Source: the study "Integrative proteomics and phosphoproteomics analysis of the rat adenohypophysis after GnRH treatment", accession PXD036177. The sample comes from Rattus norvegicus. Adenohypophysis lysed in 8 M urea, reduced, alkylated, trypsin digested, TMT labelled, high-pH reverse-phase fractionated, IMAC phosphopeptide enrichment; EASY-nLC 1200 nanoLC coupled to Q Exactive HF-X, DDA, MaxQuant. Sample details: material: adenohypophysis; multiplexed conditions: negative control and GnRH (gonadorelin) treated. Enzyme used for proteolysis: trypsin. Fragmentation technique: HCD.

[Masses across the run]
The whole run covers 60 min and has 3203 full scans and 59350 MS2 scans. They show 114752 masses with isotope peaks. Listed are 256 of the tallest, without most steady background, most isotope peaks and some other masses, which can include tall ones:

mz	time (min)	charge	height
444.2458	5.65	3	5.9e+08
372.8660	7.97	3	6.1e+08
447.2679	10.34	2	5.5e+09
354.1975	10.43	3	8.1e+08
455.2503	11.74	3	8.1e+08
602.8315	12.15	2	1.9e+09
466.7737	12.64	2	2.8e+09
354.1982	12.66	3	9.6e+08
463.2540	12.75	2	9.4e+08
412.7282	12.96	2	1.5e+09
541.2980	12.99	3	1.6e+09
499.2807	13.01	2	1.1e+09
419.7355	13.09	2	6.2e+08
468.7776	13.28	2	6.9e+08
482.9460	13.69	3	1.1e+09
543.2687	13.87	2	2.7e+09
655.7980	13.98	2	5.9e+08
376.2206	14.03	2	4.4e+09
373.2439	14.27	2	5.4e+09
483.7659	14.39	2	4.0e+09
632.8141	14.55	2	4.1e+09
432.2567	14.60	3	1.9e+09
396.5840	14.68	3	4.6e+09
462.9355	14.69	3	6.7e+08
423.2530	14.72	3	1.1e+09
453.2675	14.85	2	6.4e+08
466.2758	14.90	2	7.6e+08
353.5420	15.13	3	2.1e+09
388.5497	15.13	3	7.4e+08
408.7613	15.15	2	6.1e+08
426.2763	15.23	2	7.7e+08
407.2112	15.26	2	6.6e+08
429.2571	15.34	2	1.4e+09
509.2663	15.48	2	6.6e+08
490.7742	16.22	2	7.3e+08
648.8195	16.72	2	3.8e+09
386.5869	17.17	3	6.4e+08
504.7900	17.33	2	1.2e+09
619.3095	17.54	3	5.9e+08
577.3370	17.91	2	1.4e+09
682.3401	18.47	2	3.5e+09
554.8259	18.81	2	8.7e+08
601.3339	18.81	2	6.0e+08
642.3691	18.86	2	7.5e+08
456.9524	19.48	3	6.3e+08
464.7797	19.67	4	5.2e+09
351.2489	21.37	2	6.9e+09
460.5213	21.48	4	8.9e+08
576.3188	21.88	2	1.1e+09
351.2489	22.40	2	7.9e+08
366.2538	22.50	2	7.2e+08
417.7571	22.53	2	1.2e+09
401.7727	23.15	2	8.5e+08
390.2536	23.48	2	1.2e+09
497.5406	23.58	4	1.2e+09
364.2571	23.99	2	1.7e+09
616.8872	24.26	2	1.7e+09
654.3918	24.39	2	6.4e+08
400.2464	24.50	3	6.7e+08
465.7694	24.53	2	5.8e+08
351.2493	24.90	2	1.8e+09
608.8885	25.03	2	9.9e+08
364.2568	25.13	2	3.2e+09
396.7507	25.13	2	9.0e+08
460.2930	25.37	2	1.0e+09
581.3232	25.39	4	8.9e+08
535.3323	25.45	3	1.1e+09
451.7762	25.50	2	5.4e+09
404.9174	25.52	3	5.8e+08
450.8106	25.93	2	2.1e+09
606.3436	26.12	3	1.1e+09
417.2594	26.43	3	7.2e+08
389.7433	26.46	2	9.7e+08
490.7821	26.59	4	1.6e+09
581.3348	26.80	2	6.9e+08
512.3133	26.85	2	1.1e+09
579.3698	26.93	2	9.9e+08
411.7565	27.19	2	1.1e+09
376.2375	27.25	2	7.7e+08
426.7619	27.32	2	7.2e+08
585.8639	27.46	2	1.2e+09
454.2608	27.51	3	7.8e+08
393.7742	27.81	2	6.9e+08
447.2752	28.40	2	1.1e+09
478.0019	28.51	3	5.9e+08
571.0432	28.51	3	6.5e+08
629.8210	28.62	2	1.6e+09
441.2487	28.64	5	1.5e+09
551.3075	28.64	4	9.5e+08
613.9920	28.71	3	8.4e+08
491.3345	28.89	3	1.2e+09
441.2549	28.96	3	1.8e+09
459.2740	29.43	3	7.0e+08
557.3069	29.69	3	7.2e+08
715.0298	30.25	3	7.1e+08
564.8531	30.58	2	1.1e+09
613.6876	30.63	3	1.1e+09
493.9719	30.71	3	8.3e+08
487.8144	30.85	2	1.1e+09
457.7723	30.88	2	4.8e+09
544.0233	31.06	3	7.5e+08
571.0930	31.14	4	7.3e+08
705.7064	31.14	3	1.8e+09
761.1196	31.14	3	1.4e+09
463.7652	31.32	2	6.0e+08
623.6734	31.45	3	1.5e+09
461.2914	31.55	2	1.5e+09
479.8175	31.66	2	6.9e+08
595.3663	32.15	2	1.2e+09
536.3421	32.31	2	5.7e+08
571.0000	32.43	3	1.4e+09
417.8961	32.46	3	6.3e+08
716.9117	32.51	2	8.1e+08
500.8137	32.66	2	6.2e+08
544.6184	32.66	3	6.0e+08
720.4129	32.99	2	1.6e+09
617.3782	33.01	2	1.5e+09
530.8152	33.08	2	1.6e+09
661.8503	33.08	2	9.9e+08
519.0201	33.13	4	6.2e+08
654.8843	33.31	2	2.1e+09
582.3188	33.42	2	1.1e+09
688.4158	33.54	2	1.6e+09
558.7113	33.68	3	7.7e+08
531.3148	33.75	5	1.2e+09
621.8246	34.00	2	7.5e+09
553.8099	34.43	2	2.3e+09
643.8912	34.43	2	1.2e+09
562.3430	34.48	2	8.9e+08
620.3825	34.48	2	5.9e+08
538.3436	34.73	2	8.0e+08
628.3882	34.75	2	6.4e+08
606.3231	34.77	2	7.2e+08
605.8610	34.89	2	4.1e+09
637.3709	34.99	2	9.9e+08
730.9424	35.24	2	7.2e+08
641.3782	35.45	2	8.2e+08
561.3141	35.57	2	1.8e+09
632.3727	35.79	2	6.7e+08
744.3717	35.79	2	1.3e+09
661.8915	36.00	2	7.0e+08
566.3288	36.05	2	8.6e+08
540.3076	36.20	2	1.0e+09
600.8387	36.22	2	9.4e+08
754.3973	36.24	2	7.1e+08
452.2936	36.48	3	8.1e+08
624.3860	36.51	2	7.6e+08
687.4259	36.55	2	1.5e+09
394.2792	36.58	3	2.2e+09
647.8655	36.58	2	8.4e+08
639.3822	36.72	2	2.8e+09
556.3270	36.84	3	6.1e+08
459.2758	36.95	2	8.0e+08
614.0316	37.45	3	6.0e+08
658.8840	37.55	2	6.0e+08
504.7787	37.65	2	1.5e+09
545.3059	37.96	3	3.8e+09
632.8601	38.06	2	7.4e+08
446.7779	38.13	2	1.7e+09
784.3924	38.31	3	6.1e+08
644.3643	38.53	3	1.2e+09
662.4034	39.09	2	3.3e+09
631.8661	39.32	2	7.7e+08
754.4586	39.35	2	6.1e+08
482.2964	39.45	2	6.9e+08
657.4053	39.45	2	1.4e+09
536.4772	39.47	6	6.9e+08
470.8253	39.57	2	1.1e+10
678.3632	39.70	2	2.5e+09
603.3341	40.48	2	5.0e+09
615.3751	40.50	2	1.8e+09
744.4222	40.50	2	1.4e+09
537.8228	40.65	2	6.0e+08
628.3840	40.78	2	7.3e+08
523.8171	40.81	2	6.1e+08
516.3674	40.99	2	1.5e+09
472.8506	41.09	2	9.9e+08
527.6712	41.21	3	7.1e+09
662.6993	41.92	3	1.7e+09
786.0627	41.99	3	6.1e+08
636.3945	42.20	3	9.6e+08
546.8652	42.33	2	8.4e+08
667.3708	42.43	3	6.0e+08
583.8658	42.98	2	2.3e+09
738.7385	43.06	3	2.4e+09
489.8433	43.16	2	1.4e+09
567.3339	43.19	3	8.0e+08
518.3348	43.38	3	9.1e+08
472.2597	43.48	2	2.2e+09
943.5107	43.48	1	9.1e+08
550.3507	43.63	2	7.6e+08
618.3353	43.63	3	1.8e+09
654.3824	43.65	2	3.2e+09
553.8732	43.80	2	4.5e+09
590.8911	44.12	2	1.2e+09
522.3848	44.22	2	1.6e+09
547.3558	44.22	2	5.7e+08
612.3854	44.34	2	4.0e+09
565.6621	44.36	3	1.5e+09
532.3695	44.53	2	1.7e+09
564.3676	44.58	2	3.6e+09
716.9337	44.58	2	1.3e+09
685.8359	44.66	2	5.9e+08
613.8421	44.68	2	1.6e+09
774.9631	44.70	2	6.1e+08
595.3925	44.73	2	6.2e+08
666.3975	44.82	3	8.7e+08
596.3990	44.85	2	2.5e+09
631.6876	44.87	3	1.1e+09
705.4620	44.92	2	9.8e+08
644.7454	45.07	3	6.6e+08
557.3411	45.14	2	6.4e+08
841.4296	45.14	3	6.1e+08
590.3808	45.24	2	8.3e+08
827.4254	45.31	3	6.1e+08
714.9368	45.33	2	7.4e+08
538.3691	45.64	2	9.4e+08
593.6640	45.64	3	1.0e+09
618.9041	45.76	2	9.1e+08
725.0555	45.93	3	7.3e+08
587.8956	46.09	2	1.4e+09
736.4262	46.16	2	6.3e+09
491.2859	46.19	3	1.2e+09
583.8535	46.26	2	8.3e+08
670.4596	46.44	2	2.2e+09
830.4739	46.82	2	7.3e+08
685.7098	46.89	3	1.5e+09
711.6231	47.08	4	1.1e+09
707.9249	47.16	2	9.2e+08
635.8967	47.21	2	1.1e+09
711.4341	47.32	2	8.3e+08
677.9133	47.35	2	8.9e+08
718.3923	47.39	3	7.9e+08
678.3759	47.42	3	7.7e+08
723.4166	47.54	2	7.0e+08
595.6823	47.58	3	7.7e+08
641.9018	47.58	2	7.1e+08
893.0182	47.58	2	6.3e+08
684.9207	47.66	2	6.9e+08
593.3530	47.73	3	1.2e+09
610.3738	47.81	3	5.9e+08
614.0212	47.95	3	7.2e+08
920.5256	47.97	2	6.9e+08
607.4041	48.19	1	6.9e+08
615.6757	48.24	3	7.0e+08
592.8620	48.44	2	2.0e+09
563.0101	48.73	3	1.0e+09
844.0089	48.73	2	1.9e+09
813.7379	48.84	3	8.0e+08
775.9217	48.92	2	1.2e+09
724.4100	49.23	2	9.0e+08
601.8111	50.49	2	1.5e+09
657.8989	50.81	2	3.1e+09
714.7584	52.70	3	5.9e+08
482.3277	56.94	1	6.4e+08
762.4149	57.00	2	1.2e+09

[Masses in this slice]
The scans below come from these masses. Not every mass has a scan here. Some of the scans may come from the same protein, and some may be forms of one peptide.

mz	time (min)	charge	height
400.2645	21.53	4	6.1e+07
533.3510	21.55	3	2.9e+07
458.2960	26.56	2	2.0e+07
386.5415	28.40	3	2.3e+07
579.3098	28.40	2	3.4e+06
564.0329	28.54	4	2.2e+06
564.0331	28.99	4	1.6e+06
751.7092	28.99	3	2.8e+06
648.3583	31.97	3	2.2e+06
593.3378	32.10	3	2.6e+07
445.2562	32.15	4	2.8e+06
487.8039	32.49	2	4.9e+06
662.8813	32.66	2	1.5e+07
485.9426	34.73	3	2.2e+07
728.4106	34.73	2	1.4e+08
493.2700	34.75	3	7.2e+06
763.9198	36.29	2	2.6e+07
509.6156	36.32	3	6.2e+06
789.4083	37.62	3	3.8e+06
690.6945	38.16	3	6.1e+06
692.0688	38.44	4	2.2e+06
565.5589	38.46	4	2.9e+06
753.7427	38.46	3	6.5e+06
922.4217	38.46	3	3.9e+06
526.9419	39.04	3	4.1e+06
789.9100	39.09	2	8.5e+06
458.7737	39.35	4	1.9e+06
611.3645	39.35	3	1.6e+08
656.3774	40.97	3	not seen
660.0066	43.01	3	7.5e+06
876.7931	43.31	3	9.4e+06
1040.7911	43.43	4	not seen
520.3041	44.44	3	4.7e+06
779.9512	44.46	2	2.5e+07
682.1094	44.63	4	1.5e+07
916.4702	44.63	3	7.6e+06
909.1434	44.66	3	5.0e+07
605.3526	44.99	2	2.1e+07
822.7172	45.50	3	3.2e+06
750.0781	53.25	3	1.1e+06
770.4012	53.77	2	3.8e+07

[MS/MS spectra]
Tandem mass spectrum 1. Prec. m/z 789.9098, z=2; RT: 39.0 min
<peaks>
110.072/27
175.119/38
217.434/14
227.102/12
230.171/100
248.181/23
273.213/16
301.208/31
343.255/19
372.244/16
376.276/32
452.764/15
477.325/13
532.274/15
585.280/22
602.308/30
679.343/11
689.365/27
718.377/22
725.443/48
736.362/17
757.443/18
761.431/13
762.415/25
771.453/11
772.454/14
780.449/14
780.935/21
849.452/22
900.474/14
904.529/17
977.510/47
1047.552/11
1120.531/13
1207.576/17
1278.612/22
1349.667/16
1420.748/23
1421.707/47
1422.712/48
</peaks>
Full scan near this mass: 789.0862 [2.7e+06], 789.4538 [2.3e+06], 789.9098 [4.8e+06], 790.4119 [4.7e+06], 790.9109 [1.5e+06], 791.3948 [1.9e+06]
Putative peptide: (+229.16)-AAC(+57.02)FGLQPGC(+57.02)LR
Conf.: 99%
Protein: Thimet oligopeptidase (Thop1, P24155)
Fragment ions: 175.119 -> y1, 230.171 -> whole tag, 273.213 -> a1, 301.208 -> b1, 372.244 -> b2, 532.274 -> b3, 585.280 -> y5-NH3, 602.308 -> y5, 679.343 -> b4, 736.362 -> b5, 849.452 -> b6, 900.474 -> y8, 977.510 -> b7, 1047.552 -> y9, 1207.576 -> y10, 1278.612 -> y11

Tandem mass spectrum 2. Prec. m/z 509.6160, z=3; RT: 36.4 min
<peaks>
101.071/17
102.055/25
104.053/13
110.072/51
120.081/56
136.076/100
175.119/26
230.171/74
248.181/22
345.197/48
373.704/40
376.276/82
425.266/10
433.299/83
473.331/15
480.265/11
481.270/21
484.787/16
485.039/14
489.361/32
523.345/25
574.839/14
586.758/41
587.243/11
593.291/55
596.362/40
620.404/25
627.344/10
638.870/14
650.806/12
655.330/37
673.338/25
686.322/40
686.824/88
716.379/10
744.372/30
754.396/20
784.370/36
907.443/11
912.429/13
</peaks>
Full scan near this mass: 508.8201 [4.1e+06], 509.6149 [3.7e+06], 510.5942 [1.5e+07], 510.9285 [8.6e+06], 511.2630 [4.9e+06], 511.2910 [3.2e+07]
Putative peptide: (+229.16)-DVDNAYMIK(+229.16)
Conf.: 99%
Protein: Keratin, type II cytoskeletal 2 epidermal (KRT2, P35908, Homo sapiens) (or a close relative), a common contaminant
Fragment ions: 104.053 -> imm. M, 136.076 -> imm. Y, 230.171 -> whole tag, 345.197 -> b1, 376.276 -> y1, 489.361 -> y2, 620.404 -> y3, 655.330 -> b4-H2O, 673.338 -> b4, 716.379 -> a5, 744.372 -> b5, 907.443 -> b6

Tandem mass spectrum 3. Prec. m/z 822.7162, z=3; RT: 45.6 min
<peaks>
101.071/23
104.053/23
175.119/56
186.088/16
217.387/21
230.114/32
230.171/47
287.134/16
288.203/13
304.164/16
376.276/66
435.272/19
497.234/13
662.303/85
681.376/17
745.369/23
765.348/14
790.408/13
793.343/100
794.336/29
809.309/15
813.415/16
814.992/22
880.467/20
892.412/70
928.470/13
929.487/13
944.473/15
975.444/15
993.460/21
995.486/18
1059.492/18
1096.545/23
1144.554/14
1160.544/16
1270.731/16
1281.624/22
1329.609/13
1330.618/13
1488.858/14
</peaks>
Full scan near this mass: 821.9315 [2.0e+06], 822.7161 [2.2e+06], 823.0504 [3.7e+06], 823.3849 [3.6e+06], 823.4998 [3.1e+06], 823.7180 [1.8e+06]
Putative peptide: (+229.16)-DMGEMVTQGQTDAQYM(+15.99)FLR
Conf.: 99%
Protein: Spectrin beta chain (Sptbn1, A6JQC5)
Fragment ions: 101.071 -> imm. Q, 104.053 -> imm. M, 175.119 -> y1, 186.088 -> int. QG, 230.114 -> int. TQ, 230.171 -> whole tag, 287.134 -> int. TQG, 288.203 -> y2, 435.272 -> y3, 662.303 -> b4, 681.376 -> y5-CH4SO, 745.369 -> y5, 765.348 -> a5, 793.343 -> b5, 880.467 -> y7-CH4SO, 892.412 -> b6, 944.473 -> y7, 975.444 -> b7-H2O, 993.460 -> b7, 1059.492 -> y8, 1096.545 -> y9-CH4SO, 1160.544 -> y9, 1281.624 -> y11-CH4SO

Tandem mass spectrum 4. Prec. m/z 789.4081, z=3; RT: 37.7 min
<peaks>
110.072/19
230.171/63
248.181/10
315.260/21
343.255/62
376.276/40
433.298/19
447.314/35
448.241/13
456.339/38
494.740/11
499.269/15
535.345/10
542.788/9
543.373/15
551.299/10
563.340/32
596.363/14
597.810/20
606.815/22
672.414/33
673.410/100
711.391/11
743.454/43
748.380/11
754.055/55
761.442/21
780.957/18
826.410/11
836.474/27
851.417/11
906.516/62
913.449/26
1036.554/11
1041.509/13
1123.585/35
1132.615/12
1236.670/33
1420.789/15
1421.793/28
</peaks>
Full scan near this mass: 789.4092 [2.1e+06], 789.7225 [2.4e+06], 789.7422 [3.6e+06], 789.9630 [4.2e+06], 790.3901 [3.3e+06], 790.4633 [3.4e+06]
Putative peptide: (+229.16)-W(+31.99)LHGLESQIQSDDYGK(+229.16)
Conf.: 90%
Protein: Spectrin beta chain (Sptbn1, A6JQC5)
Fragment ions: 110.072 -> imm. H, 230.171 -> whole tag, 376.276 -> y1, 433.298 -> y2, 448.241 -> b1, 499.269 -> b6²⁺, 542.788 -> b7²⁺, 596.363 -> y3, 597.810 -> b8-H2O²⁺, 606.815 -> b8²⁺, 711.391 -> y4, 826.410 -> y5, 913.449 -> y6, 1041.509 -> y7

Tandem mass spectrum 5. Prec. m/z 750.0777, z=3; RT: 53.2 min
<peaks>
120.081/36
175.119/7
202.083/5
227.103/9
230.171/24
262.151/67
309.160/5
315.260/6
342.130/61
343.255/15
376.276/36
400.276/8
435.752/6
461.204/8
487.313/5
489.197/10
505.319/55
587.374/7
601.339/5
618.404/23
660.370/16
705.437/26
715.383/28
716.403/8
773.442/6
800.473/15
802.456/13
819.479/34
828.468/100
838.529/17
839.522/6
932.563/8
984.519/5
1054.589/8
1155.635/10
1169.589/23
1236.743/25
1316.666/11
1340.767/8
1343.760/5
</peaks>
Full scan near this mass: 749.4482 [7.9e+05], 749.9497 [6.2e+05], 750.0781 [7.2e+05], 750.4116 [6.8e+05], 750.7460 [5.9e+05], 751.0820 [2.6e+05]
Putative peptide: (+229.16)-EELGGLPEDFLNSLEK(+229.16)
Conf.: 99%
Protein: Thimet oligopeptidase (Thop1, P24155)
Fragment ions: 120.081 -> imm. F, 202.083 -> int. NS, 227.103 -> int. PE, 230.171 -> whole tag, 342.130 -> int. PED, 376.276 -> y1, 487.313 -> y2-H2O, 489.197 -> int. PEDF, 505.319 -> y2, 601.339 -> b3, 618.404 -> y3, 705.437 -> y4, 715.383 -> b5, 800.473 -> a6, 802.456 -> y5-NH3, 819.479 -> y5, 828.468 -> b6, 932.563 -> y6, 1169.589 -> b9, 1316.666 -> b10
Probable co-eluting peptide: (+229.16)-LGPLLDVLADSR/2 at m/z 749.45, with 175.119 -> y1, 262.151 -> y2, 400.276 -> b2, 660.370 -> y6, 838.529 -> b6, 1155.635 -> y11, 1236.743 -> b10

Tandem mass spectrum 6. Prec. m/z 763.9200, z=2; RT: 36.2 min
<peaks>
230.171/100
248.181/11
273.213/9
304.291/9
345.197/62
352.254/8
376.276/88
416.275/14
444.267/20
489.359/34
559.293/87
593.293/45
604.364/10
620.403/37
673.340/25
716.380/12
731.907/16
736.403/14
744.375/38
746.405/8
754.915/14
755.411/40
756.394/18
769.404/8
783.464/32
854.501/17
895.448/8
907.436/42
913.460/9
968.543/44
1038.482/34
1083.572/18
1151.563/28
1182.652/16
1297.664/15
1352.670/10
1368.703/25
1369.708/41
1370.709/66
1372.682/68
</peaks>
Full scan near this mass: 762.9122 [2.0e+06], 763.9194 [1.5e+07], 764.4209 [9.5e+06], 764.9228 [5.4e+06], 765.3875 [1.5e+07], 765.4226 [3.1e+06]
Same neutral mass as scan 2, in a different charge state and at about the same time. The peaks in common include scan 2's b1, b4, b5, b6, y1, y2 and y3.
Putative peptide: (+229.16)-DVDNAYMIK(+229.16)
Conf.: 99%
Protein: Keratin, type II cytoskeletal 2 epidermal (KRT2, P35908, Homo sapiens) (or a close relative), a common contaminant
Fragment ions: 230.171 -> whole tag, 345.197 -> b1, 376.276 -> y1, 416.275 -> a2, 444.267 -> b2, 489.359 -> y2, 559.293 -> b3, 620.403 -> y3, 673.340 -> b4, 716.380 -> a5, 744.375 -> b5, 754.915 -> parent-H2O²⁺, 755.411 -> parent-NH3²⁺, 783.464 -> y4, 854.501 -> y5, 907.436 -> b6, 968.543 -> y6, 1038.482 -> b7, 1083.572 -> y7, 1151.563 -> b8, 1182.652 -> y8

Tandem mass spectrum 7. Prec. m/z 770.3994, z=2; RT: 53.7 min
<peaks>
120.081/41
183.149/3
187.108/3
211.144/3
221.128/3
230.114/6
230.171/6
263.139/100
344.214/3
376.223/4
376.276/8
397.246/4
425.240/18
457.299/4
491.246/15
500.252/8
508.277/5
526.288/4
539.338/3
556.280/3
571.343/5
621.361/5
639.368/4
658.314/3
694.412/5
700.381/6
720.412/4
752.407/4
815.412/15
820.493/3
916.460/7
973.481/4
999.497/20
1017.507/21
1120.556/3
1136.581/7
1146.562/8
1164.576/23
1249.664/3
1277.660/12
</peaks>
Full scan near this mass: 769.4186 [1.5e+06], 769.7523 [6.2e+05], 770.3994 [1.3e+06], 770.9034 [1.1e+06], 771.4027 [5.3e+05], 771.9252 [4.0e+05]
Putative peptide: (+229.16)-NLNEDTTFLPF
Conf.: 99%
Protein: Thimet oligopeptidase (Thop1, P24155)
Fragment ions: 120.081 -> imm. F, 183.149 -> int. LP-CO, 211.144 -> int. LP, 230.171 -> whole tag, 263.139 -> y2, 344.214 -> b1, 376.223 -> y3, 457.299 -> b2, 571.343 -> b3, 700.381 -> b4, 815.412 -> b5, 916.460 -> b6, 999.497 -> b7-H2O, 1017.507 -> b7, 1136.581 -> a8, 1146.562 -> b8-H2O, 1164.576 -> b8, 1249.664 -> a9, 1277.660 -> b9

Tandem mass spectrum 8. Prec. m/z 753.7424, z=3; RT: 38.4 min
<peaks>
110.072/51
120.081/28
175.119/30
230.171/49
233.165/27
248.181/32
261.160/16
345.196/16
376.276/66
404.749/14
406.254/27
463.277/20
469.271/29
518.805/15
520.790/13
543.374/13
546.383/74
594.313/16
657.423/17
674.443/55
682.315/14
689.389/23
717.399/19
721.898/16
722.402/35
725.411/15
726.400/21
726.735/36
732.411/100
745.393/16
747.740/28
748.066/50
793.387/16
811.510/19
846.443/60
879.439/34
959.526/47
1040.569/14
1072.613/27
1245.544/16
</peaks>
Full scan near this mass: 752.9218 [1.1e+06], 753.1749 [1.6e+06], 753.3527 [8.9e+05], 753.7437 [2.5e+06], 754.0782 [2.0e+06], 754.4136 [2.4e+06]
Putative peptide: (+229.16)-DVSSVELLM(+15.99)N(+0.98)NHQGIK(+229.16)
Conf.: 70%
Also possible: (+229.16)-DVSSVELLM(+15.99)NN(+0.98)HQGIK(+229.16), 25%
Same sequence; the site is what is uncertain.
Protein: Spectrin beta chain (Sptbn1, A6JQC5)
Fragment ions for the first candidate: 110.072 -> imm. H, 230.171 -> whole tag, 345.196 -> b1, 376.276 -> y1, 406.254 -> y5²⁺, 463.277 -> y6²⁺, 520.790 -> y7²⁺, 546.383 -> y3, 594.313 -> y8²⁺, 657.423 -> y4-NH3, 674.443 -> y4, 717.399 -> b5, 732.411 -> parent-CH4SO³⁺, 747.740 -> parent-H2O³⁺, 748.066 -> parent-NH3³⁺, 793.387 -> b12²⁺, 811.510 -> y5, 846.443 -> b6, 959.526 -> b7, 1040.569 -> y7, 1072.613 -> b8

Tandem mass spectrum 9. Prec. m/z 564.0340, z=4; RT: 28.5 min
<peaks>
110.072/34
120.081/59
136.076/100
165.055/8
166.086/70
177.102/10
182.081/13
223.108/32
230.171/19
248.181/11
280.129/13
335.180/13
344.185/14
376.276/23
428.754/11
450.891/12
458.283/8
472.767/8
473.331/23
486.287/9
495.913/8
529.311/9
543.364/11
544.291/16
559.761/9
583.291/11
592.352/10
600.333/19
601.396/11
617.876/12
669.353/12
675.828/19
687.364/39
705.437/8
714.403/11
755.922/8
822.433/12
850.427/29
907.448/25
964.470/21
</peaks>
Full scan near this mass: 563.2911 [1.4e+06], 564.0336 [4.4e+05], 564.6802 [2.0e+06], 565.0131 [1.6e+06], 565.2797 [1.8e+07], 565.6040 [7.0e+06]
Putative peptide: (+229.16)-EANFTVSSMHGDM(+15.99)PQK(+229.16)
Conf.: 40%
Also possible: (+229.16)-EANFTVSSM(+15.99)HGDMPQK(+229.16), 15%
Same sequence; the site is what is uncertain.
Protein: Eukaryotic initiation factor 4A-III (Eif4a3, Q3B8Q2), if the peptide is right
Fragment ions for the first candidate: 110.072 -> imm. H, 120.081 -> imm. F, 230.171 -> whole tag, 376.276 -> y1, 544.291 -> b3, 601.396 -> y3

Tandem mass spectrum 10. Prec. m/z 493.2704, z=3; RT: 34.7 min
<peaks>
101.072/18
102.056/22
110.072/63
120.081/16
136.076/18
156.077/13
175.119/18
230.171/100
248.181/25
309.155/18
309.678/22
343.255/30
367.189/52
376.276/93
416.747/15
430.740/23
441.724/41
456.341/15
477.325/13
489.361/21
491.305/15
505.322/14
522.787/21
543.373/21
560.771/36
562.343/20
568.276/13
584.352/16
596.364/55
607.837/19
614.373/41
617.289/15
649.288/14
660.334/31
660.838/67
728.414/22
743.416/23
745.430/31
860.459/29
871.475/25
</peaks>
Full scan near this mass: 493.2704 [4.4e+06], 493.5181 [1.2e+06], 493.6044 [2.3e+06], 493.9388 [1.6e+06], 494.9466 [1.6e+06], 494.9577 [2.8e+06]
Putative peptide: (+229.16)-ILSSDDYGK(+229.16) + a sodium ion in place of a proton (+21.982 Da) (site open)
Conf.: 90%
Protein: Spectrin beta chain (Sptbn1, A6JQC5)
Fragment ions: 136.076 -> imm. Y, 230.171 -> whole tag, 343.255 -> b1, 367.189 -> y4²⁺, 376.276 -> y1, 456.341 -> b2, 543.373 -> b3, 568.276 -> y8²⁺, 596.364 -> y3, 745.430 -> b5

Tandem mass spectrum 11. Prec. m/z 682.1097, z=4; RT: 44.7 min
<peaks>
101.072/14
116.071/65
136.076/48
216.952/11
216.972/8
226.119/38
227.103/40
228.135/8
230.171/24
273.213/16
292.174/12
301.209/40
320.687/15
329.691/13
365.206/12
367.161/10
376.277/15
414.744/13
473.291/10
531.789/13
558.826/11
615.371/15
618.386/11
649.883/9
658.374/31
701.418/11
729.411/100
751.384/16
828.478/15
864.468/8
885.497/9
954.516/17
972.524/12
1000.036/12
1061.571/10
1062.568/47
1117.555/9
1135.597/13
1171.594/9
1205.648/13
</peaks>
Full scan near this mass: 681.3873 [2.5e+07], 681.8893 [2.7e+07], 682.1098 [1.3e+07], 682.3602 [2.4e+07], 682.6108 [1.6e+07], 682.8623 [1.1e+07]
Putative peptide: (+229.16)-GVNTGAVGSYIYDK(+229.16)DPEGTVQP
Conf.: 90%
Protein: Cysteine-rich protein 2 (Crip2, P36201)
Fragment ions: 101.072 -> imm. Q, 116.071 -> y1, 136.076 -> imm. Y, 226.119 -> y2-H2O, 227.103 -> y2-NH3, 228.135 -> int. VQ, 230.171 -> whole tag, 473.291 -> int. DK(+229.16), 658.374 -> b5, 701.418 -> a6, 729.411 -> b6, 751.384 -> int. YDK(+229.16)D, 828.478 -> b7, 885.497 -> b8, 954.516 -> b9-H2O, 972.524 -> b9, 1000.036 -> b15²⁺, 1135.597 -> b10

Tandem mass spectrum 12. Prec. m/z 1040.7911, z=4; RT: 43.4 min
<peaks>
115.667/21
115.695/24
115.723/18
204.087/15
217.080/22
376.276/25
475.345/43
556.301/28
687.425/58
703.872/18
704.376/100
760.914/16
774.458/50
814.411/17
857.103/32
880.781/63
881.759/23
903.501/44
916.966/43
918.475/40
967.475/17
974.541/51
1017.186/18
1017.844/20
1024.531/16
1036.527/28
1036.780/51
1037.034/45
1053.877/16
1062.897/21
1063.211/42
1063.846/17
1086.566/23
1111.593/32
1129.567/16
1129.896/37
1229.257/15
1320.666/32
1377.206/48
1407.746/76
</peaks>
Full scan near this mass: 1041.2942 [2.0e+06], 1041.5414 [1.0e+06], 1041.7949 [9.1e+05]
Putative peptide: (+229.16)-DVAEEISNYRPTIDTLHEQAGALPQAHAESPDVK(+229.16)
Conf.: 90%
Protein: Spectrin beta chain (Sptbn1, A6JQC5)
Fragment ions: 376.276 -> y1, 475.345 -> y2, 556.301 -> y8²⁺, 687.425 -> y4, 704.376 -> y11²⁺, 760.914 -> y12²⁺, 774.458 -> y5, 814.411 -> b19³⁺, 857.103 -> b21³⁺, 880.781 -> b22³⁺, 903.501 -> y6, 916.966 -> b14²⁺, 918.475 -> b23³⁺, 974.541 -> y7, 1017.186 -> b26³⁺, 1036.527 -> parent-NH3⁴⁺, 1036.780 -> parent-NH3⁴⁺ iso1, 1037.034 -> parent-NH3⁴⁺ iso2, 1063.211 -> y27³⁺, 1086.566 -> b28³⁺, 1111.593 -> y8, 1129.567 -> b29³⁺, 1129.896 -> b29³⁺ iso1, 1229.257 -> b32³⁺, 1320.666 -> b22²⁺, 1377.206 -> b23²⁺, 1407.746 -> y11

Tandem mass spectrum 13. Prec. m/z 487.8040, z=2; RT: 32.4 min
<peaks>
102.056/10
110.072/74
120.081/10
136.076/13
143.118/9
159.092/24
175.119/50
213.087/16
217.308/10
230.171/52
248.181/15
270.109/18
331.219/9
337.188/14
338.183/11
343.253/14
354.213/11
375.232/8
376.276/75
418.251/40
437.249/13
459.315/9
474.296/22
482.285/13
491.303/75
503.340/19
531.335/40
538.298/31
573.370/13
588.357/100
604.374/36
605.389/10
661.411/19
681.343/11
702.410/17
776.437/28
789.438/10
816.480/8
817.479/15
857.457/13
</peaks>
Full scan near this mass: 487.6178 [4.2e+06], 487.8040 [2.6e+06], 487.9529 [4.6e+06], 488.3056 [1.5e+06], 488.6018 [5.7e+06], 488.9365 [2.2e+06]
Putative peptide: (+229.16)-AFGVPVR
Conf.: 90%
Protein: Cyclin-dependent kinase 2 (Cdk2, Q63699)
Fragment ions: 120.081 -> imm. F, 175.119 -> y1, 230.171 -> whole tag, 354.213 -> y3-NH3, 604.374 -> b4

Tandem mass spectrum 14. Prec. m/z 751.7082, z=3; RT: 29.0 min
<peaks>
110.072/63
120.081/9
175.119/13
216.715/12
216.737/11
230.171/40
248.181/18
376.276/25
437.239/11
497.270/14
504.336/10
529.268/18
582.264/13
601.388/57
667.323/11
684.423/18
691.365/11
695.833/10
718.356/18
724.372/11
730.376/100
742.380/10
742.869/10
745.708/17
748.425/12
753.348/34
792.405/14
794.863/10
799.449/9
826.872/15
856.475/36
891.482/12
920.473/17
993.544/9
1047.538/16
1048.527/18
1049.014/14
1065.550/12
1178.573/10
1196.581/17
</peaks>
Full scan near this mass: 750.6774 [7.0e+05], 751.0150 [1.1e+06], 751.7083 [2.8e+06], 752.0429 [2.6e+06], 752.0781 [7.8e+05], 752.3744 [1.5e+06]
Putative peptide: (+229.16)-EANFTVSSMHGDM(+15.99)PQK(+229.16)
Conf.: 99%
Protein: Eukaryotic initiation factor 4A-III (Eif4a3, Q3B8Q2)
Fragment ions: 110.072 -> imm. H, 120.081 -> imm. F, 230.171 -> whole tag, 376.276 -> y1, 497.270 -> y7-CH4SO²⁺, 504.336 -> y2, 529.268 -> y7²⁺, 601.388 -> y3, 667.323 -> b10²⁺, 684.423 -> y4-CH4SO, 691.365 -> b4, 695.833 -> b11²⁺, 730.376 -> parent-CH4SO³⁺, 745.708 -> parent-H2O³⁺, 748.425 -> y4, 753.348 -> b12²⁺, 792.405 -> b5, 799.449 -> y5-CH4SO, 826.872 -> b13²⁺, 856.475 -> y6-CH4SO, 891.482 -> b6, 920.473 -> y6, 1047.538 -> b8-H2O, 1048.527 -> b8-NH3, 1065.550 -> b8, 1178.573 -> b9-H2O, 1196.581 -> b9

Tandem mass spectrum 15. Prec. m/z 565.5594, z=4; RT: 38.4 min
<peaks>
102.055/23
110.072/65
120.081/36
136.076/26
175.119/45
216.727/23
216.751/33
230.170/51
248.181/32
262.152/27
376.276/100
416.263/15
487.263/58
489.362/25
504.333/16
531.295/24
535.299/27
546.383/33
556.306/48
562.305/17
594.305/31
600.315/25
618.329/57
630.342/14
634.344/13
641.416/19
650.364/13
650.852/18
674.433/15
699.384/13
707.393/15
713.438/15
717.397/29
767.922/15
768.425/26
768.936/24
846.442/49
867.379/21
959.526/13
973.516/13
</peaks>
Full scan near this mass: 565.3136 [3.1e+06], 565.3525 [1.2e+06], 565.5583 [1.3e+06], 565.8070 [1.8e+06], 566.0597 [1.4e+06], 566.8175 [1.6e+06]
Putative peptide: (+229.16)-DVSSVELLM(+15.99)N(+0.98)NHQGIK(+229.16)
Conf.: 50%
Also possible: (+229.16)-DVSSVELLM(+15.99)NN(+0.98)HQGIK(+229.16), 45%
Same sequence; the site is what is uncertain.
Protein: Spectrin beta chain (Sptbn1, A6JQC5)
Fragment ions for the first candidate: 102.055 -> imm. E, 110.072 -> imm. H, 230.170 -> whole tag, 376.276 -> y1, 416.263 -> a2, 489.362 -> y2, 531.295 -> b3, 546.383 -> y3, 562.305 -> y8-CH4SO²⁺, 594.305 -> y8²⁺, 600.315 -> b4-H2O, 618.329 -> b4, 650.852 -> y9²⁺, 674.433 -> y4, 699.384 -> b5-H2O, 707.393 -> y10²⁺, 717.397 -> b5, 846.442 -> b6, 959.526 -> b7

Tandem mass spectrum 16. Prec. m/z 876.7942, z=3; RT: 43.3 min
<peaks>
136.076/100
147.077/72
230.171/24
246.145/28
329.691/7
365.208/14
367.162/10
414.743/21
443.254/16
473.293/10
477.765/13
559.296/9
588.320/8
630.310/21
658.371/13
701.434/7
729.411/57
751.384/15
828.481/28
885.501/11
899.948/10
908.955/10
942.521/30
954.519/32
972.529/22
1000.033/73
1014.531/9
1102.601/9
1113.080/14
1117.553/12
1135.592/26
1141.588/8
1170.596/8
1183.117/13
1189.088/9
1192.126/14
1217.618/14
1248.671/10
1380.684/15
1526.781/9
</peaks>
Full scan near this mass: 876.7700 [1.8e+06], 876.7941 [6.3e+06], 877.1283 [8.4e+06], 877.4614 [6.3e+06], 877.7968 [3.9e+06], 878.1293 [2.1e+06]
Compared with scan 11, the neutral mass is about 97.05 Da lighter. Recurring here: that scan's b5, b6, b7, b8, b9, b10 and b15²⁺.
Putative peptide: (+229.16)-GVNTGAVGSYIYDK(+229.16)DPEGTVQ
Conf.: 99%
Protein: Cysteine-rich protein 2 (Crip2, P36201)
Fragment ions: 136.076 -> imm. Y, 147.077 -> y1, 230.171 -> whole tag, 246.145 -> y2, 473.293 -> int. DK(+229.16), 588.320 -> int. DK(+229.16)D, 630.310 -> y6, 658.371 -> b5, 729.411 -> b6, 751.384 -> int. YDK(+229.16)D, 828.481 -> b7, 885.501 -> b8, 942.521 -> b14²⁺, 954.519 -> b9-H2O, 972.529 -> b9, 1000.033 -> b15²⁺, 1102.601 -> y8, 1113.080 -> b17²⁺, 1135.592 -> b10, 1141.588 -> b18²⁺, 1183.117 -> b19-H2O²⁺, 1192.126 -> b19²⁺, 1217.618 -> y9, 1248.671 -> b11, 1380.684 -> y10, 1526.781 -> b13

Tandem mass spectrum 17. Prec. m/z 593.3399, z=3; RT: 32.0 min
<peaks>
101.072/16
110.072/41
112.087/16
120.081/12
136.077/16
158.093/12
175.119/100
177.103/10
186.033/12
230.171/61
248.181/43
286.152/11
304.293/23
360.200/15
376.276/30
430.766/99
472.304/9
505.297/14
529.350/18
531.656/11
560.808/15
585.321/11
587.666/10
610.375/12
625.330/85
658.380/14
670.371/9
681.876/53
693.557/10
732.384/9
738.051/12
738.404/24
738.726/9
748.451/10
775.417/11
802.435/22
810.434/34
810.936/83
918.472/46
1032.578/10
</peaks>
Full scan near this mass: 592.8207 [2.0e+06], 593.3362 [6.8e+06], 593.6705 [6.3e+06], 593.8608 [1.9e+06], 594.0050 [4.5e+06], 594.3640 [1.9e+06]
Putative peptide: (+229.16)-GK(+229.16)TDMEEIIQR
Conf.: 85%
Protein: Polyadenylate-binding protein-interacting protein 1 (Paip1, A0A0G2JVP5)
Fragment ions: 101.072 -> imm. Q, 112.087 -> imm. R-NH3, 158.093 -> y1-NH3, 175.119 -> y1, 230.171 -> whole tag, 286.152 -> y2-NH3, 430.766 -> b4²⁺, 529.350 -> y4, 560.808 -> b6²⁺, 587.666 -> parent-NH3³⁺, 625.330 -> b7²⁺, 658.380 -> y5, 681.876 -> b8²⁺, 738.404 -> b9²⁺, 802.435 -> b10²⁺, 918.472 -> y7

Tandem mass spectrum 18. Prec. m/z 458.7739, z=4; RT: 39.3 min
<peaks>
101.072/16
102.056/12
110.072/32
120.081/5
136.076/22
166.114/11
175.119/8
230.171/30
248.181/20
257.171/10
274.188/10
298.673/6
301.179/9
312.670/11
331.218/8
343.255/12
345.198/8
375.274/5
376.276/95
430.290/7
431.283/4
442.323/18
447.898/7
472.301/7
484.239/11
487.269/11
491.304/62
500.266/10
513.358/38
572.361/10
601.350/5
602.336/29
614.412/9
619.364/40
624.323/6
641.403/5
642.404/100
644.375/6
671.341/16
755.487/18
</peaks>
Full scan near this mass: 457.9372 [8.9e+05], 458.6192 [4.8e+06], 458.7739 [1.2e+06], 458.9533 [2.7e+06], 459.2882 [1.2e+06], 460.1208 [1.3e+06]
Putative peptide: (+229.16)-TQILAASYELHK(+229.16)
Conf.: 90%
Protein: Spectrin beta chain (Sptbn1, A6JQC5)
Fragment ions: 101.072 -> imm. Q, 102.056 -> imm. E, 110.072 -> imm. H, 136.076 -> imm. Y, 230.171 -> whole tag, 257.171 -> y2²⁺, 331.218 -> b1, 376.276 -> y1, 431.283 -> a2, 572.361 -> b3

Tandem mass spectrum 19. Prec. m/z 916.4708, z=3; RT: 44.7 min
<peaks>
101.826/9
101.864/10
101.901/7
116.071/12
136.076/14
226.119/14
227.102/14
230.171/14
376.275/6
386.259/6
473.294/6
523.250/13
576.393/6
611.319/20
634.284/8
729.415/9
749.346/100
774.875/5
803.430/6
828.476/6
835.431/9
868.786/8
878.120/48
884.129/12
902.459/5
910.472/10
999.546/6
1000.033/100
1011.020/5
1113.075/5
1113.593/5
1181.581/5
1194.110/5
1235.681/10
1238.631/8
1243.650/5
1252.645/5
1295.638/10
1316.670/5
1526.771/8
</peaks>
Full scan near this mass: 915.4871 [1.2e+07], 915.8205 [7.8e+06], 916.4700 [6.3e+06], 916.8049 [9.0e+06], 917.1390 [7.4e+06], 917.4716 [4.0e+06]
Putative peptide: no peptide assigned

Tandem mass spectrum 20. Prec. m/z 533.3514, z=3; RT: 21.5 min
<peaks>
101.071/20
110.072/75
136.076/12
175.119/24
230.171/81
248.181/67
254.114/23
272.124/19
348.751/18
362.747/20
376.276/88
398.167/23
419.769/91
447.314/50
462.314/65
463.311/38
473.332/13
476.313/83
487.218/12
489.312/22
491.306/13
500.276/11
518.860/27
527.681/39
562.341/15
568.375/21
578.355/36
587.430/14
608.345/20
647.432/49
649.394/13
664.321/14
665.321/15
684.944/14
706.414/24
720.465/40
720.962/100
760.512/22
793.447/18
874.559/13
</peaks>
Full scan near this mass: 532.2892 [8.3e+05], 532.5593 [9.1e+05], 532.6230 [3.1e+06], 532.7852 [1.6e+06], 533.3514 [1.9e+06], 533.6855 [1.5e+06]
Putative peptide: (+229.16)-K(+229.16)HNLLASK(+229.16)
Conf.: 99%
Protein: Spectrin beta chain (Sptbn1, A6JQC5)
Fragment ions: 110.072 -> imm. H, 230.171 -> whole tag, 362.747 -> b2²⁺, 376.276 -> y1, 419.769 -> b3²⁺, 463.311 -> y2, 476.313 -> b4²⁺, 527.681 -> parent-NH3³⁺, 568.375 -> b6²⁺, 587.430 -> b1, 647.432 -> y4, 760.512 -> y5, 874.559 -> y6

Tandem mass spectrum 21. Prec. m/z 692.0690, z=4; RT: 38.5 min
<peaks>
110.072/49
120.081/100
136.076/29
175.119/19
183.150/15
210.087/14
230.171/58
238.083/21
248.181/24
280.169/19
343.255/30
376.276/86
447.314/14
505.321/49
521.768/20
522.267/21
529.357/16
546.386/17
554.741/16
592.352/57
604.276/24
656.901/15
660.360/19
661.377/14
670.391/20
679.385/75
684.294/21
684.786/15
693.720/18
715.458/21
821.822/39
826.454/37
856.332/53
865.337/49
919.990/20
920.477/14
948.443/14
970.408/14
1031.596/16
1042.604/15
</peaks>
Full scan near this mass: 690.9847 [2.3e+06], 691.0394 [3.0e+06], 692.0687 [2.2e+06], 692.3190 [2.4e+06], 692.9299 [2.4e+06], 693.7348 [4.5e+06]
Putative peptide: (+229.16)-ETGMYHC(+57.02)VC(+57.02)C(+57.02)DSPLFSSEK(+229.16)
Conf.: 99%
Protein: Methionine-R-sulfoxide reductase B2, mitochondrial (Msrb2, Q4FZX5)
Fragment ions: 110.072 -> imm. H, 120.081 -> imm. F, 136.076 -> imm. Y, 230.171 -> whole tag, 376.276 -> y1, 505.321 -> y2, 554.741 -> b7²⁺, 592.352 -> y3, 604.276 -> b8²⁺, 661.377 -> y4-H2O, 679.385 -> y4, 684.294 -> b9²⁺, 821.822 -> b11²⁺, 826.454 -> y5, 856.332 -> b12-H2O²⁺, 865.337 -> b12²⁺, 948.443 -> b6, 970.408 -> b14²⁺

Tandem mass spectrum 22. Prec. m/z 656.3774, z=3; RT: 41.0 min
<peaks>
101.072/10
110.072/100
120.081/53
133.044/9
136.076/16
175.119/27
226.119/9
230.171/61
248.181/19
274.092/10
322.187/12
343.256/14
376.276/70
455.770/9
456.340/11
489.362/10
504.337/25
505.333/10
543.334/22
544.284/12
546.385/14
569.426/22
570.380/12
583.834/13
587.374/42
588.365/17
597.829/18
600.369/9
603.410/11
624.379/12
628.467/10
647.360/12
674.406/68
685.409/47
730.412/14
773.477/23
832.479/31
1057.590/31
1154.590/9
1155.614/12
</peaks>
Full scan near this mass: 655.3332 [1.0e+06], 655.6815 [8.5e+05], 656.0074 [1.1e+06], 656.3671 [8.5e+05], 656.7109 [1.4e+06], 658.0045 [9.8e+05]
Putative peptide: (+229.16)-NILDFPQHVSPNK(+229.16)
Conf.: 98%
Protein: Thimet oligopeptidase (Thop1, P24155)
Fragment ions: 101.072 -> imm. Q, 110.072 -> imm. H, 120.081 -> imm. F, 226.119 -> int. PQ, 230.171 -> whole tag, 376.276 -> y1, 455.770 -> y6²⁺, 570.380 -> b3, 587.374 -> y3, 597.829 -> b8²⁺, 647.360 -> b9²⁺, 674.406 -> y4, 685.409 -> b4, 773.477 -> y5, 832.479 -> b5, 1057.590 -> b7

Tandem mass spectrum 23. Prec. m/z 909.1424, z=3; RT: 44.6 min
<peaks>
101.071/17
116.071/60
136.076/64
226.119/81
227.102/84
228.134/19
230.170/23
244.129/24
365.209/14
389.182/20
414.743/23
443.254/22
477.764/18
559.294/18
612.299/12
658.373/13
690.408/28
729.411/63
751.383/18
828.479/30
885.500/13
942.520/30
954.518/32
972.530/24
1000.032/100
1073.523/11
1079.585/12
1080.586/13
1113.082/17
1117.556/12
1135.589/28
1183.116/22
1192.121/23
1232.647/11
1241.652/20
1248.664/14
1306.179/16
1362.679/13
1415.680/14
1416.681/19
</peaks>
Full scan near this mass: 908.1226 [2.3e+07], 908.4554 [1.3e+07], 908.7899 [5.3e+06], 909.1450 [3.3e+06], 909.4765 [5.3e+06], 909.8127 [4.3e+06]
The same neutral mass as scan 11, in a different charge state and at about the same time. Shared peaks include scan 11's b5, b6, b7, b8, b9, b10, b15²⁺ and y1.
Putative peptide: (+229.16)-GVNTGAVGSYIYDK(+229.16)DPEGTVQP
Conf.: 99%
Protein: Cysteine-rich protein 2 (Crip2, P36201)
Fragment ions: 101.071 -> imm. Q, 116.071 -> y1, 136.076 -> imm. Y, 226.119 -> y2-H2O, 227.102 -> y2-NH3, 228.134 -> int. VQ, 230.170 -> whole tag, 244.129 -> y2, 612.299 -> y6-H2O, 658.373 -> b5, 729.411 -> b6, 751.383 -> int. YDK(+229.16)D, 828.479 -> b7, 885.500 -> b8, 942.520 -> b14²⁺, 954.518 -> b9-H2O, 972.530 -> b9, 1000.032 -> b15²⁺, 1113.082 -> b17²⁺, 1135.589 -> b10, 1183.116 -> b19-H2O²⁺, 1192.121 -> b19²⁺, 1232.647 -> b20-H2O²⁺, 1241.652 -> b20²⁺

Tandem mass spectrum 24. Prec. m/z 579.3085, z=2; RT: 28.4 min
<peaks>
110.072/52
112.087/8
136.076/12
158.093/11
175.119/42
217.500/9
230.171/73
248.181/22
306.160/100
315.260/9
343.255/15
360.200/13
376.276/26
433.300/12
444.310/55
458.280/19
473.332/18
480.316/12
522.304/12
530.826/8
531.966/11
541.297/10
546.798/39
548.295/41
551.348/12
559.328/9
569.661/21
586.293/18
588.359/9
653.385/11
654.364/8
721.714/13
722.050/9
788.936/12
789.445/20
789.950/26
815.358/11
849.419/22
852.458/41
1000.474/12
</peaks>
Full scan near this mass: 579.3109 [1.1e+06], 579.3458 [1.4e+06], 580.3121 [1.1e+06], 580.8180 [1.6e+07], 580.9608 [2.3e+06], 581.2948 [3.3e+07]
Putative peptide: (+229.16)-IHAWDMR
Conf.: 95%
Protein: Thimet oligopeptidase (Thop1, P24155)
Fragment ions: 110.072 -> imm. H, 112.087 -> imm. R-NH3, 158.093 -> y1-NH3, 175.119 -> y1, 230.171 -> whole tag, 306.160 -> y2, 315.260 -> a1, 343.255 -> b1, 480.316 -> b2, 551.348 -> b3, 815.358 -> y6, 852.458 -> b5

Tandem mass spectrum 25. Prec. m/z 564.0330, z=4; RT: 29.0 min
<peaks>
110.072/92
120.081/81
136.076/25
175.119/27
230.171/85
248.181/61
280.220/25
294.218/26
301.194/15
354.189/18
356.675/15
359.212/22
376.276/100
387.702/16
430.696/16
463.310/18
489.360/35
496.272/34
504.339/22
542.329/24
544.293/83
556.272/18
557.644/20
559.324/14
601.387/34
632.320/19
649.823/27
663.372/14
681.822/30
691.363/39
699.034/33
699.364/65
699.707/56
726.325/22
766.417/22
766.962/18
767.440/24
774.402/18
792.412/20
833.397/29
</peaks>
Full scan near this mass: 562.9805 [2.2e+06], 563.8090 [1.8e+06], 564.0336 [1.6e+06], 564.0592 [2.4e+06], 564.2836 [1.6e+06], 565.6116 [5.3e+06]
Same neutral mass as scan 14, in a different charge state and at about the same time. The peaks in common include that scan's b4, b5, y1, y2 and y3.
Putative peptide: (+229.16)-EANFTVSSMHGDM(+15.99)PQK(+229.16)
Conf.: 60%
Also possible: (+229.16)-EANFTVSSM(+15.99)HGDMPQK(+229.16), 40%
Same sequence; the site is what is uncertain.
Protein: Eukaryotic initiation factor 4A-III (Eif4a3, Q3B8Q2)
Fragment ions for the first candidate: 110.072 -> imm. H, 120.081 -> imm. F, 230.171 -> whole tag, 301.194 -> y3²⁺, 359.212 -> b1, 376.276 -> y1, 504.339 -> y2, 544.293 -> b3, 601.387 -> y3, 649.823 -> y10-CH4SO²⁺, 681.822 -> y10²⁺, 691.363 -> b4, 774.402 -> b5-H2O, 792.412 -> b5

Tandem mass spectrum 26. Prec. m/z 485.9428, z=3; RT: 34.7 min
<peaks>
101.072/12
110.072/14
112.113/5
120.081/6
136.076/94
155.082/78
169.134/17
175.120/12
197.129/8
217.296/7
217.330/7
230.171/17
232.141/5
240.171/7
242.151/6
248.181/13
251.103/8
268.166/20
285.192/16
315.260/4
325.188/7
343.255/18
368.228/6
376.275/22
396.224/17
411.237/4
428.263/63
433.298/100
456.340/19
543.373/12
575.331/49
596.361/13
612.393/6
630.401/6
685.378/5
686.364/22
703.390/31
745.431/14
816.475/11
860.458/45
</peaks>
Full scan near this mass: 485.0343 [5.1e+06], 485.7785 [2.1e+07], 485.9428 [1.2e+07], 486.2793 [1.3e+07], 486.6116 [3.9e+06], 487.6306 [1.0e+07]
Against scan 10, this peptide measures about 21.98 Da lighter. The peaks in common include scan 10's b1, b2, b3, b5, y1 and y3.
Putative peptide: (+229.16)-ILSSDDYGK(+229.16)
Conf.: 99%
Protein: Spectrin beta chain (Sptbn1, A6JQC5)
Fragment ions: 136.076 -> imm. Y, 230.171 -> whole tag, 315.260 -> a1, 343.255 -> b1, 376.275 -> y1, 433.298 -> y2, 456.340 -> b2, 543.373 -> b3, 596.361 -> y3, 612.393 -> b4-H2O, 630.401 -> b4, 745.431 -> b5, 860.458 -> b6

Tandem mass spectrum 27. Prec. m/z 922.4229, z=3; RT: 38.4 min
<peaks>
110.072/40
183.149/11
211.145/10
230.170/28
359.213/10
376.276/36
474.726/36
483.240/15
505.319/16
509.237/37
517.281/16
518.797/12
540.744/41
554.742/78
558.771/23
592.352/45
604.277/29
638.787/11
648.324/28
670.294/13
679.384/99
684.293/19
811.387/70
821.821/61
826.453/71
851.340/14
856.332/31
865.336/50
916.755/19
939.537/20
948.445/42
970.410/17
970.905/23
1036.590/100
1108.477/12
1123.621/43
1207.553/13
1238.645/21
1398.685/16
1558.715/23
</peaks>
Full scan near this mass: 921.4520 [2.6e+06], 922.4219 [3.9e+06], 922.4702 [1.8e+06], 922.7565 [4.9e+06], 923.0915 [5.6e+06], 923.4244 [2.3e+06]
Same neutral mass as scan 21, in a different charge state and at about the same time. Recurring here: scan 21's b11²⁺, b12²⁺, b14²⁺, y1, y2, y3, y4 and y5.
Putative peptide: (+229.16)-ETGMYHC(+57.02)VC(+57.02)C(+57.02)DSPLFSSEK(+229.16)
Conf.: 99%
Protein: Methionine-R-sulfoxide reductase B2, mitochondrial (Msrb2, Q4FZX5)
Fragment ions: 110.072 -> imm. H, 183.149 -> int. PL-CO, 211.145 -> int. PL, 230.170 -> whole tag, 359.213 -> b1, 376.276 -> y1, 474.726 -> b6²⁺, 505.319 -> y2, 517.281 -> b3, 518.797 -> y7²⁺, 554.742 -> b7²⁺, 592.352 -> y3, 604.277 -> b8²⁺, 648.324 -> b4, 679.384 -> y4, 684.293 -> b9²⁺, 811.387 -> b5, 821.821 -> b11²⁺, 826.453 -> y5, 856.332 -> b12-H2O²⁺, 865.336 -> b12²⁺, 939.537 -> y6, 948.445 -> b6, 970.410 -> b14²⁺, 970.905 -> b14²⁺ iso1, 1036.590 -> y7, 1108.477 -> b7, 1123.621 -> y8, 1207.553 -> b8, 1238.645 -> y9, 1398.685 -> y10, 1558.715 -> y11

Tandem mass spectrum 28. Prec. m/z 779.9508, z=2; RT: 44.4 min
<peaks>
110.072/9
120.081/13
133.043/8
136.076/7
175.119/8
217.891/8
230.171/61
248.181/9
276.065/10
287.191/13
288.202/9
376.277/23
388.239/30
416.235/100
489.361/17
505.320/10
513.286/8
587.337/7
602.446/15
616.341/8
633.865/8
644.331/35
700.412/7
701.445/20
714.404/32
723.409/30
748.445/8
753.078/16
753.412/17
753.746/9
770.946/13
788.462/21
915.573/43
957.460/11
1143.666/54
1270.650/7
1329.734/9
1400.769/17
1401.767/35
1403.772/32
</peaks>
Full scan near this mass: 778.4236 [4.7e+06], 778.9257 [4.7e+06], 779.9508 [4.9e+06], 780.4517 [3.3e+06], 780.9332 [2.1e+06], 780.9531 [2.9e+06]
Putative peptide: (+229.16)-GEPMPSELK(+229.16)L
Conf.: 99%
Protein: Glyoxylate reductase/hydroxypyruvate reductase (Grhpr, A0A8J8XIM5)
Fragment ions: 230.171 -> whole tag, 287.191 -> b1, 388.239 -> a2, 416.235 -> b2, 489.361 -> y2, 513.286 -> b3, 602.446 -> y3, 644.331 -> b4, 714.404 -> b9²⁺, 770.946 -> parent-H2O²⁺, 915.573 -> y6, 957.460 -> b7, 1143.666 -> y8

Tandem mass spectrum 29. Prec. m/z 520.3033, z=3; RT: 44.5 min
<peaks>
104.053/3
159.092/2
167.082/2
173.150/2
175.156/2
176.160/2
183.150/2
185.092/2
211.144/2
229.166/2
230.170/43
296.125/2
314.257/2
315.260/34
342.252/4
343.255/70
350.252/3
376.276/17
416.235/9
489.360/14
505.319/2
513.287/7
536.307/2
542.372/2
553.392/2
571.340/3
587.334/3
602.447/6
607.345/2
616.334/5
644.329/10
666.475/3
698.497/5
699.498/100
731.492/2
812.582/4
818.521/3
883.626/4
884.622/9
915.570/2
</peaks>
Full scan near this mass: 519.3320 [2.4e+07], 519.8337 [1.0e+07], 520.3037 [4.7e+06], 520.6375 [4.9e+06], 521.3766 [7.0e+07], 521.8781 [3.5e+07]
Same neutral mass as scan 28, in a different charge state and at about the same time. The peaks in common include that scan's b2, b3, b4, y2, y3 and y6.
Putative peptide: (+229.16)-GEPMPSELK(+229.16)L
Conf.: 90%
Protein: Glyoxylate reductase/hydroxypyruvate reductase (Grhpr, A0A8J8XIM5)
Fragment ions: 104.053 -> imm. M, 230.170 -> whole tag, 416.235 -> b2, 489.360 -> y2, 513.287 -> b3, 602.447 -> y3, 616.334 -> a4, 644.329 -> b4, 731.492 -> y4, 818.521 -> y5, 915.570 -> y6

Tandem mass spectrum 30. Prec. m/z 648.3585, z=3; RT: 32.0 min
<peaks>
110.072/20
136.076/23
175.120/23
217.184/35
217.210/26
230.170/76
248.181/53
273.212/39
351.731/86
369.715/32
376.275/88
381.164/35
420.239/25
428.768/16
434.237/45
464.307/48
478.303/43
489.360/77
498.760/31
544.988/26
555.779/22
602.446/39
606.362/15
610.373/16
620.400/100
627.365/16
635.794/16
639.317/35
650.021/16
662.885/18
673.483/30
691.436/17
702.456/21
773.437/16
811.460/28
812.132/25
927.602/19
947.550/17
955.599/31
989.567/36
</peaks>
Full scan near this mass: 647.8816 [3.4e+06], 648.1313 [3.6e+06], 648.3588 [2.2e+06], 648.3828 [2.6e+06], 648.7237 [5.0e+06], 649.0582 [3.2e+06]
Putative peptide: (+229.16)-C(+47.98)K(+229.16)EENC(+57.02)AILK(+229.16)
Conf.: 90%
Protein: Thimet oligopeptidase (Thop1, P24155)
Fragment ions: 230.170 -> whole tag, 369.715 -> b2²⁺, 376.275 -> y1, 381.164 -> b1, 434.237 -> b3²⁺, 489.360 -> y2, 498.760 -> b4²⁺, 555.779 -> b5²⁺, 602.446 -> y3, 635.794 -> b6²⁺, 673.483 -> y4, 773.437 -> y9-NH3²⁺, 947.550 -> y6

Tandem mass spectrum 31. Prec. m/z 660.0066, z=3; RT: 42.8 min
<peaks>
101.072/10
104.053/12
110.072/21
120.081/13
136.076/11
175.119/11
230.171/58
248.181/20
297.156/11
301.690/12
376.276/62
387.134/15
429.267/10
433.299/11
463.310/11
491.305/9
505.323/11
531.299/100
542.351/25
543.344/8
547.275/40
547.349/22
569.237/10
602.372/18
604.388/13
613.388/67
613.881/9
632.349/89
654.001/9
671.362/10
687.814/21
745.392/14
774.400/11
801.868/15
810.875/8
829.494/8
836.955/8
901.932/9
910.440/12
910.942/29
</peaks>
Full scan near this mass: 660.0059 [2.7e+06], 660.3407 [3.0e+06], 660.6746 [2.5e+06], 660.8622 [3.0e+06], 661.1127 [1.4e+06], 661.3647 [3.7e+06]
Putative peptide: (+229.16)-AELFTQSC(+57.02)ADLDK(+229.16) + a sodium ion in place of a proton (+21.982 Da) (site open)
Conf.: 40%
Protein: Spectrin beta chain (Sptbn1, A6JQC5), if the peptide is right
Fragment ions: 101.072 -> imm. Q, 120.081 -> imm. F, 230.171 -> whole tag, 376.276 -> y1, 491.305 -> y2, 543.344 -> b3, 604.388 -> y3, 654.001 -> parent-H2O³⁺

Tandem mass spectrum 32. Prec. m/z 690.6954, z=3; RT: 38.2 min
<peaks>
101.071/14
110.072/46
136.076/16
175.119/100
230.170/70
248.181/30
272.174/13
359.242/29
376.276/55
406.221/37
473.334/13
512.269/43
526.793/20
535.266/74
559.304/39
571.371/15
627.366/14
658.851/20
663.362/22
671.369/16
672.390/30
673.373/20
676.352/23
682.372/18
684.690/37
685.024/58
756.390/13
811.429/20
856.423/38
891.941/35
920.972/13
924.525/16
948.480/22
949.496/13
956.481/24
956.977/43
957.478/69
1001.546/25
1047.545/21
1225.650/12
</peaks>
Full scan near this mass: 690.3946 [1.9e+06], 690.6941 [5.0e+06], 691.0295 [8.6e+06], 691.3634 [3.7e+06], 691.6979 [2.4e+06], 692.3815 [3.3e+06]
Putative peptide: (+229.16)-SQNIITDSSSLNAEAIR and a sodium ion in place of a proton (+21.982 Da), position not fixed by the fragments
Conf.: 40%
Protein: Spectrin beta chain (Sptbn1, A6JQC5), if the peptide is right
Fragment ions: 101.071 -> imm. Q, 175.119 -> y1, 230.170 -> whole tag, 359.242 -> y3, 559.304 -> b3, 672.390 -> b4, 684.690 -> parent-H2O³⁺, 685.024 -> parent-NH3³⁺, 756.390 -> y14²⁺, 1047.545 -> y10

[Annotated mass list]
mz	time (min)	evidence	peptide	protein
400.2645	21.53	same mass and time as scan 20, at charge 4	(+229.16)-K(+229.16)HNLLASK(+229.16)	Sptbn1
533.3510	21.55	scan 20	(+229.16)-K(+229.16)HNLLASK(+229.16)	Sptbn1
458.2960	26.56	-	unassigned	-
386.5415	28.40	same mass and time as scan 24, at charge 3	(+229.16)-IHAWDMR	Thop1
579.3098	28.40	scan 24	(+229.16)-IHAWDMR	Thop1
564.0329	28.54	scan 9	(+229.16)-EANFTVSSMHGDM(+15.99)PQK(+229.16) (only a guess)	Eif4a3, if the peptide is right
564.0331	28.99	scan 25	(+229.16)-EANFTVSSMHGDM(+15.99)PQK(+229.16) (site uncertain)	Eif4a3
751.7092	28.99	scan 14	(+229.16)-EANFTVSSMHGDM(+15.99)PQK(+229.16)	Eif4a3
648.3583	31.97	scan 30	(+229.16)-C(+47.98)K(+229.16)EENC(+57.02)AILK(+229.16)	Thop1
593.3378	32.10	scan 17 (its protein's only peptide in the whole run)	(+229.16)-GK(+229.16)TDMEEIIQR	Paip1 (rests on one peptide)
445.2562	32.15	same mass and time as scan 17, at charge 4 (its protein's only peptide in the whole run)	(+229.16)-GK(+229.16)TDMEEIIQR	Paip1 (rests on one peptide)
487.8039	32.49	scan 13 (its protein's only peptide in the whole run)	(+229.16)-AFGVPVR	Cdk2 (rests on one peptide)
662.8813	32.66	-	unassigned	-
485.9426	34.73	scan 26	(+229.16)-ILSSDDYGK(+229.16)	Sptbn1
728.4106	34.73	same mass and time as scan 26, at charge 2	(+229.16)-ILSSDDYGK(+229.16)	Sptbn1
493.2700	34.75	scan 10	(+229.16)-ILSSDDYGK(+229.16) with a sodium ion in place of a proton (+21.982 Da) (unlocalised)	Sptbn1
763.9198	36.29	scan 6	(+229.16)-DVDNAYMIK(+229.16)	KRT2 of Homo sapiens (or a close relative), a contaminant
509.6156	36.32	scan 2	(+229.16)-DVDNAYMIK(+229.16)	KRT2 of Homo sapiens (or a close relative), a contaminant
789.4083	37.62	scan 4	(+229.16)-W(+31.99)LHGLESQIQSDDYGK(+229.16)	Sptbn1
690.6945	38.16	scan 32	(+229.16)-SQNIITDSSSLNAEAIR, carrying a sodium ion in place of a proton (+21.982 Da) at an undetermined site (only a guess)	Sptbn1, if the peptide is right
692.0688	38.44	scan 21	(+229.16)-ETGMYHC(+57.02)VC(+57.02)C(+57.02)DSPLFSSEK(+229.16)	Msrb2
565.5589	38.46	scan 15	(+229.16)-DVSSVELLM(+15.99)N(+0.98)NHQGIK(+229.16) (site uncertain)	Sptbn1
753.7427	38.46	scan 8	(+229.16)-DVSSVELLM(+15.99)N(+0.98)NHQGIK(+229.16) (site uncertain)	Sptbn1
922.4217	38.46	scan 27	(+229.16)-ETGMYHC(+57.02)VC(+57.02)C(+57.02)DSPLFSSEK(+229.16)	Msrb2
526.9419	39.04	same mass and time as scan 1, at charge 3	(+229.16)-AAC(+57.02)FGLQPGC(+57.02)LR	Thop1
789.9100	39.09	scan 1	(+229.16)-AAC(+57.02)FGLQPGC(+57.02)LR	Thop1
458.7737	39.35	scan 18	(+229.16)-TQILAASYELHK(+229.16)	Sptbn1
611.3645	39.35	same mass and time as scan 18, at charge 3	(+229.16)-TQILAASYELHK(+229.16)	Sptbn1
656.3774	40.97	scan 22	(+229.16)-NILDFPQHVSPNK(+229.16)	Thop1
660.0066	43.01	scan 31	(+229.16)-AELFTQSC(+57.02)ADLDK(+229.16), carrying a sodium ion in place of a proton (+21.982 Da) at an undetermined site (only a guess)	Sptbn1, if the peptide is right
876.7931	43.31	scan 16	(+229.16)-GVNTGAVGSYIYDK(+229.16)DPEGTVQ	Crip2
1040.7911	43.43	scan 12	(+229.16)-DVAEEISNYRPTIDTLHEQAGALPQAHAESPDVK(+229.16)	Sptbn1
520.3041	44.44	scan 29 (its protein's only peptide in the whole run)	(+229.16)-GEPMPSELK(+229.16)L	Grhpr (rests on one peptide)
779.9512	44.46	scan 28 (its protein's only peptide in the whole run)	(+229.16)-GEPMPSELK(+229.16)L	Grhpr (rests on one peptide)
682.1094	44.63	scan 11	(+229.16)-GVNTGAVGSYIYDK(+229.16)DPEGTVQP	Crip2
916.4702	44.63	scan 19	unassigned	-
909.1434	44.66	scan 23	(+229.16)-GVNTGAVGSYIYDK(+229.16)DPEGTVQP	Crip2
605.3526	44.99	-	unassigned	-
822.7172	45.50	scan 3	(+229.16)-DMGEMVTQGQTDAQYM(+15.99)FLR	Sptbn1
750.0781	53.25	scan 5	(+229.16)-EELGGLPEDFLNSLEK(+229.16)	Thop1
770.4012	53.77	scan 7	(+229.16)-NLNEDTTFLPF	Thop1

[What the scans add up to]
- Scans 1, 5, 7, 22, 24 and 30: 6 peptides of Thimet oligopeptidase (Thop1, P24155). These scans cover residues 80-92, 181-191, 194-209, 248-257, 332-338 and 425-436 of its 687 residues.
- Scans 3, 4, 8, 10, 12, 15, 18, 20 and 26: 7 peptides of Spectrin beta chain (Sptbn1, A6JQC5). These scans cover residues 660-668, 788-821, 1123-1141, 1395-1410, 1478-1485, 1798-1809 and 1942-1957 of its 2363 residues. Scans 31 and 32 may belong here too.
- Scans 11, 16 and 23: 2 peptides of Cysteine-rich protein 2 (Crip2, P36201). These scans cover residues 187-208 of its 208 residues.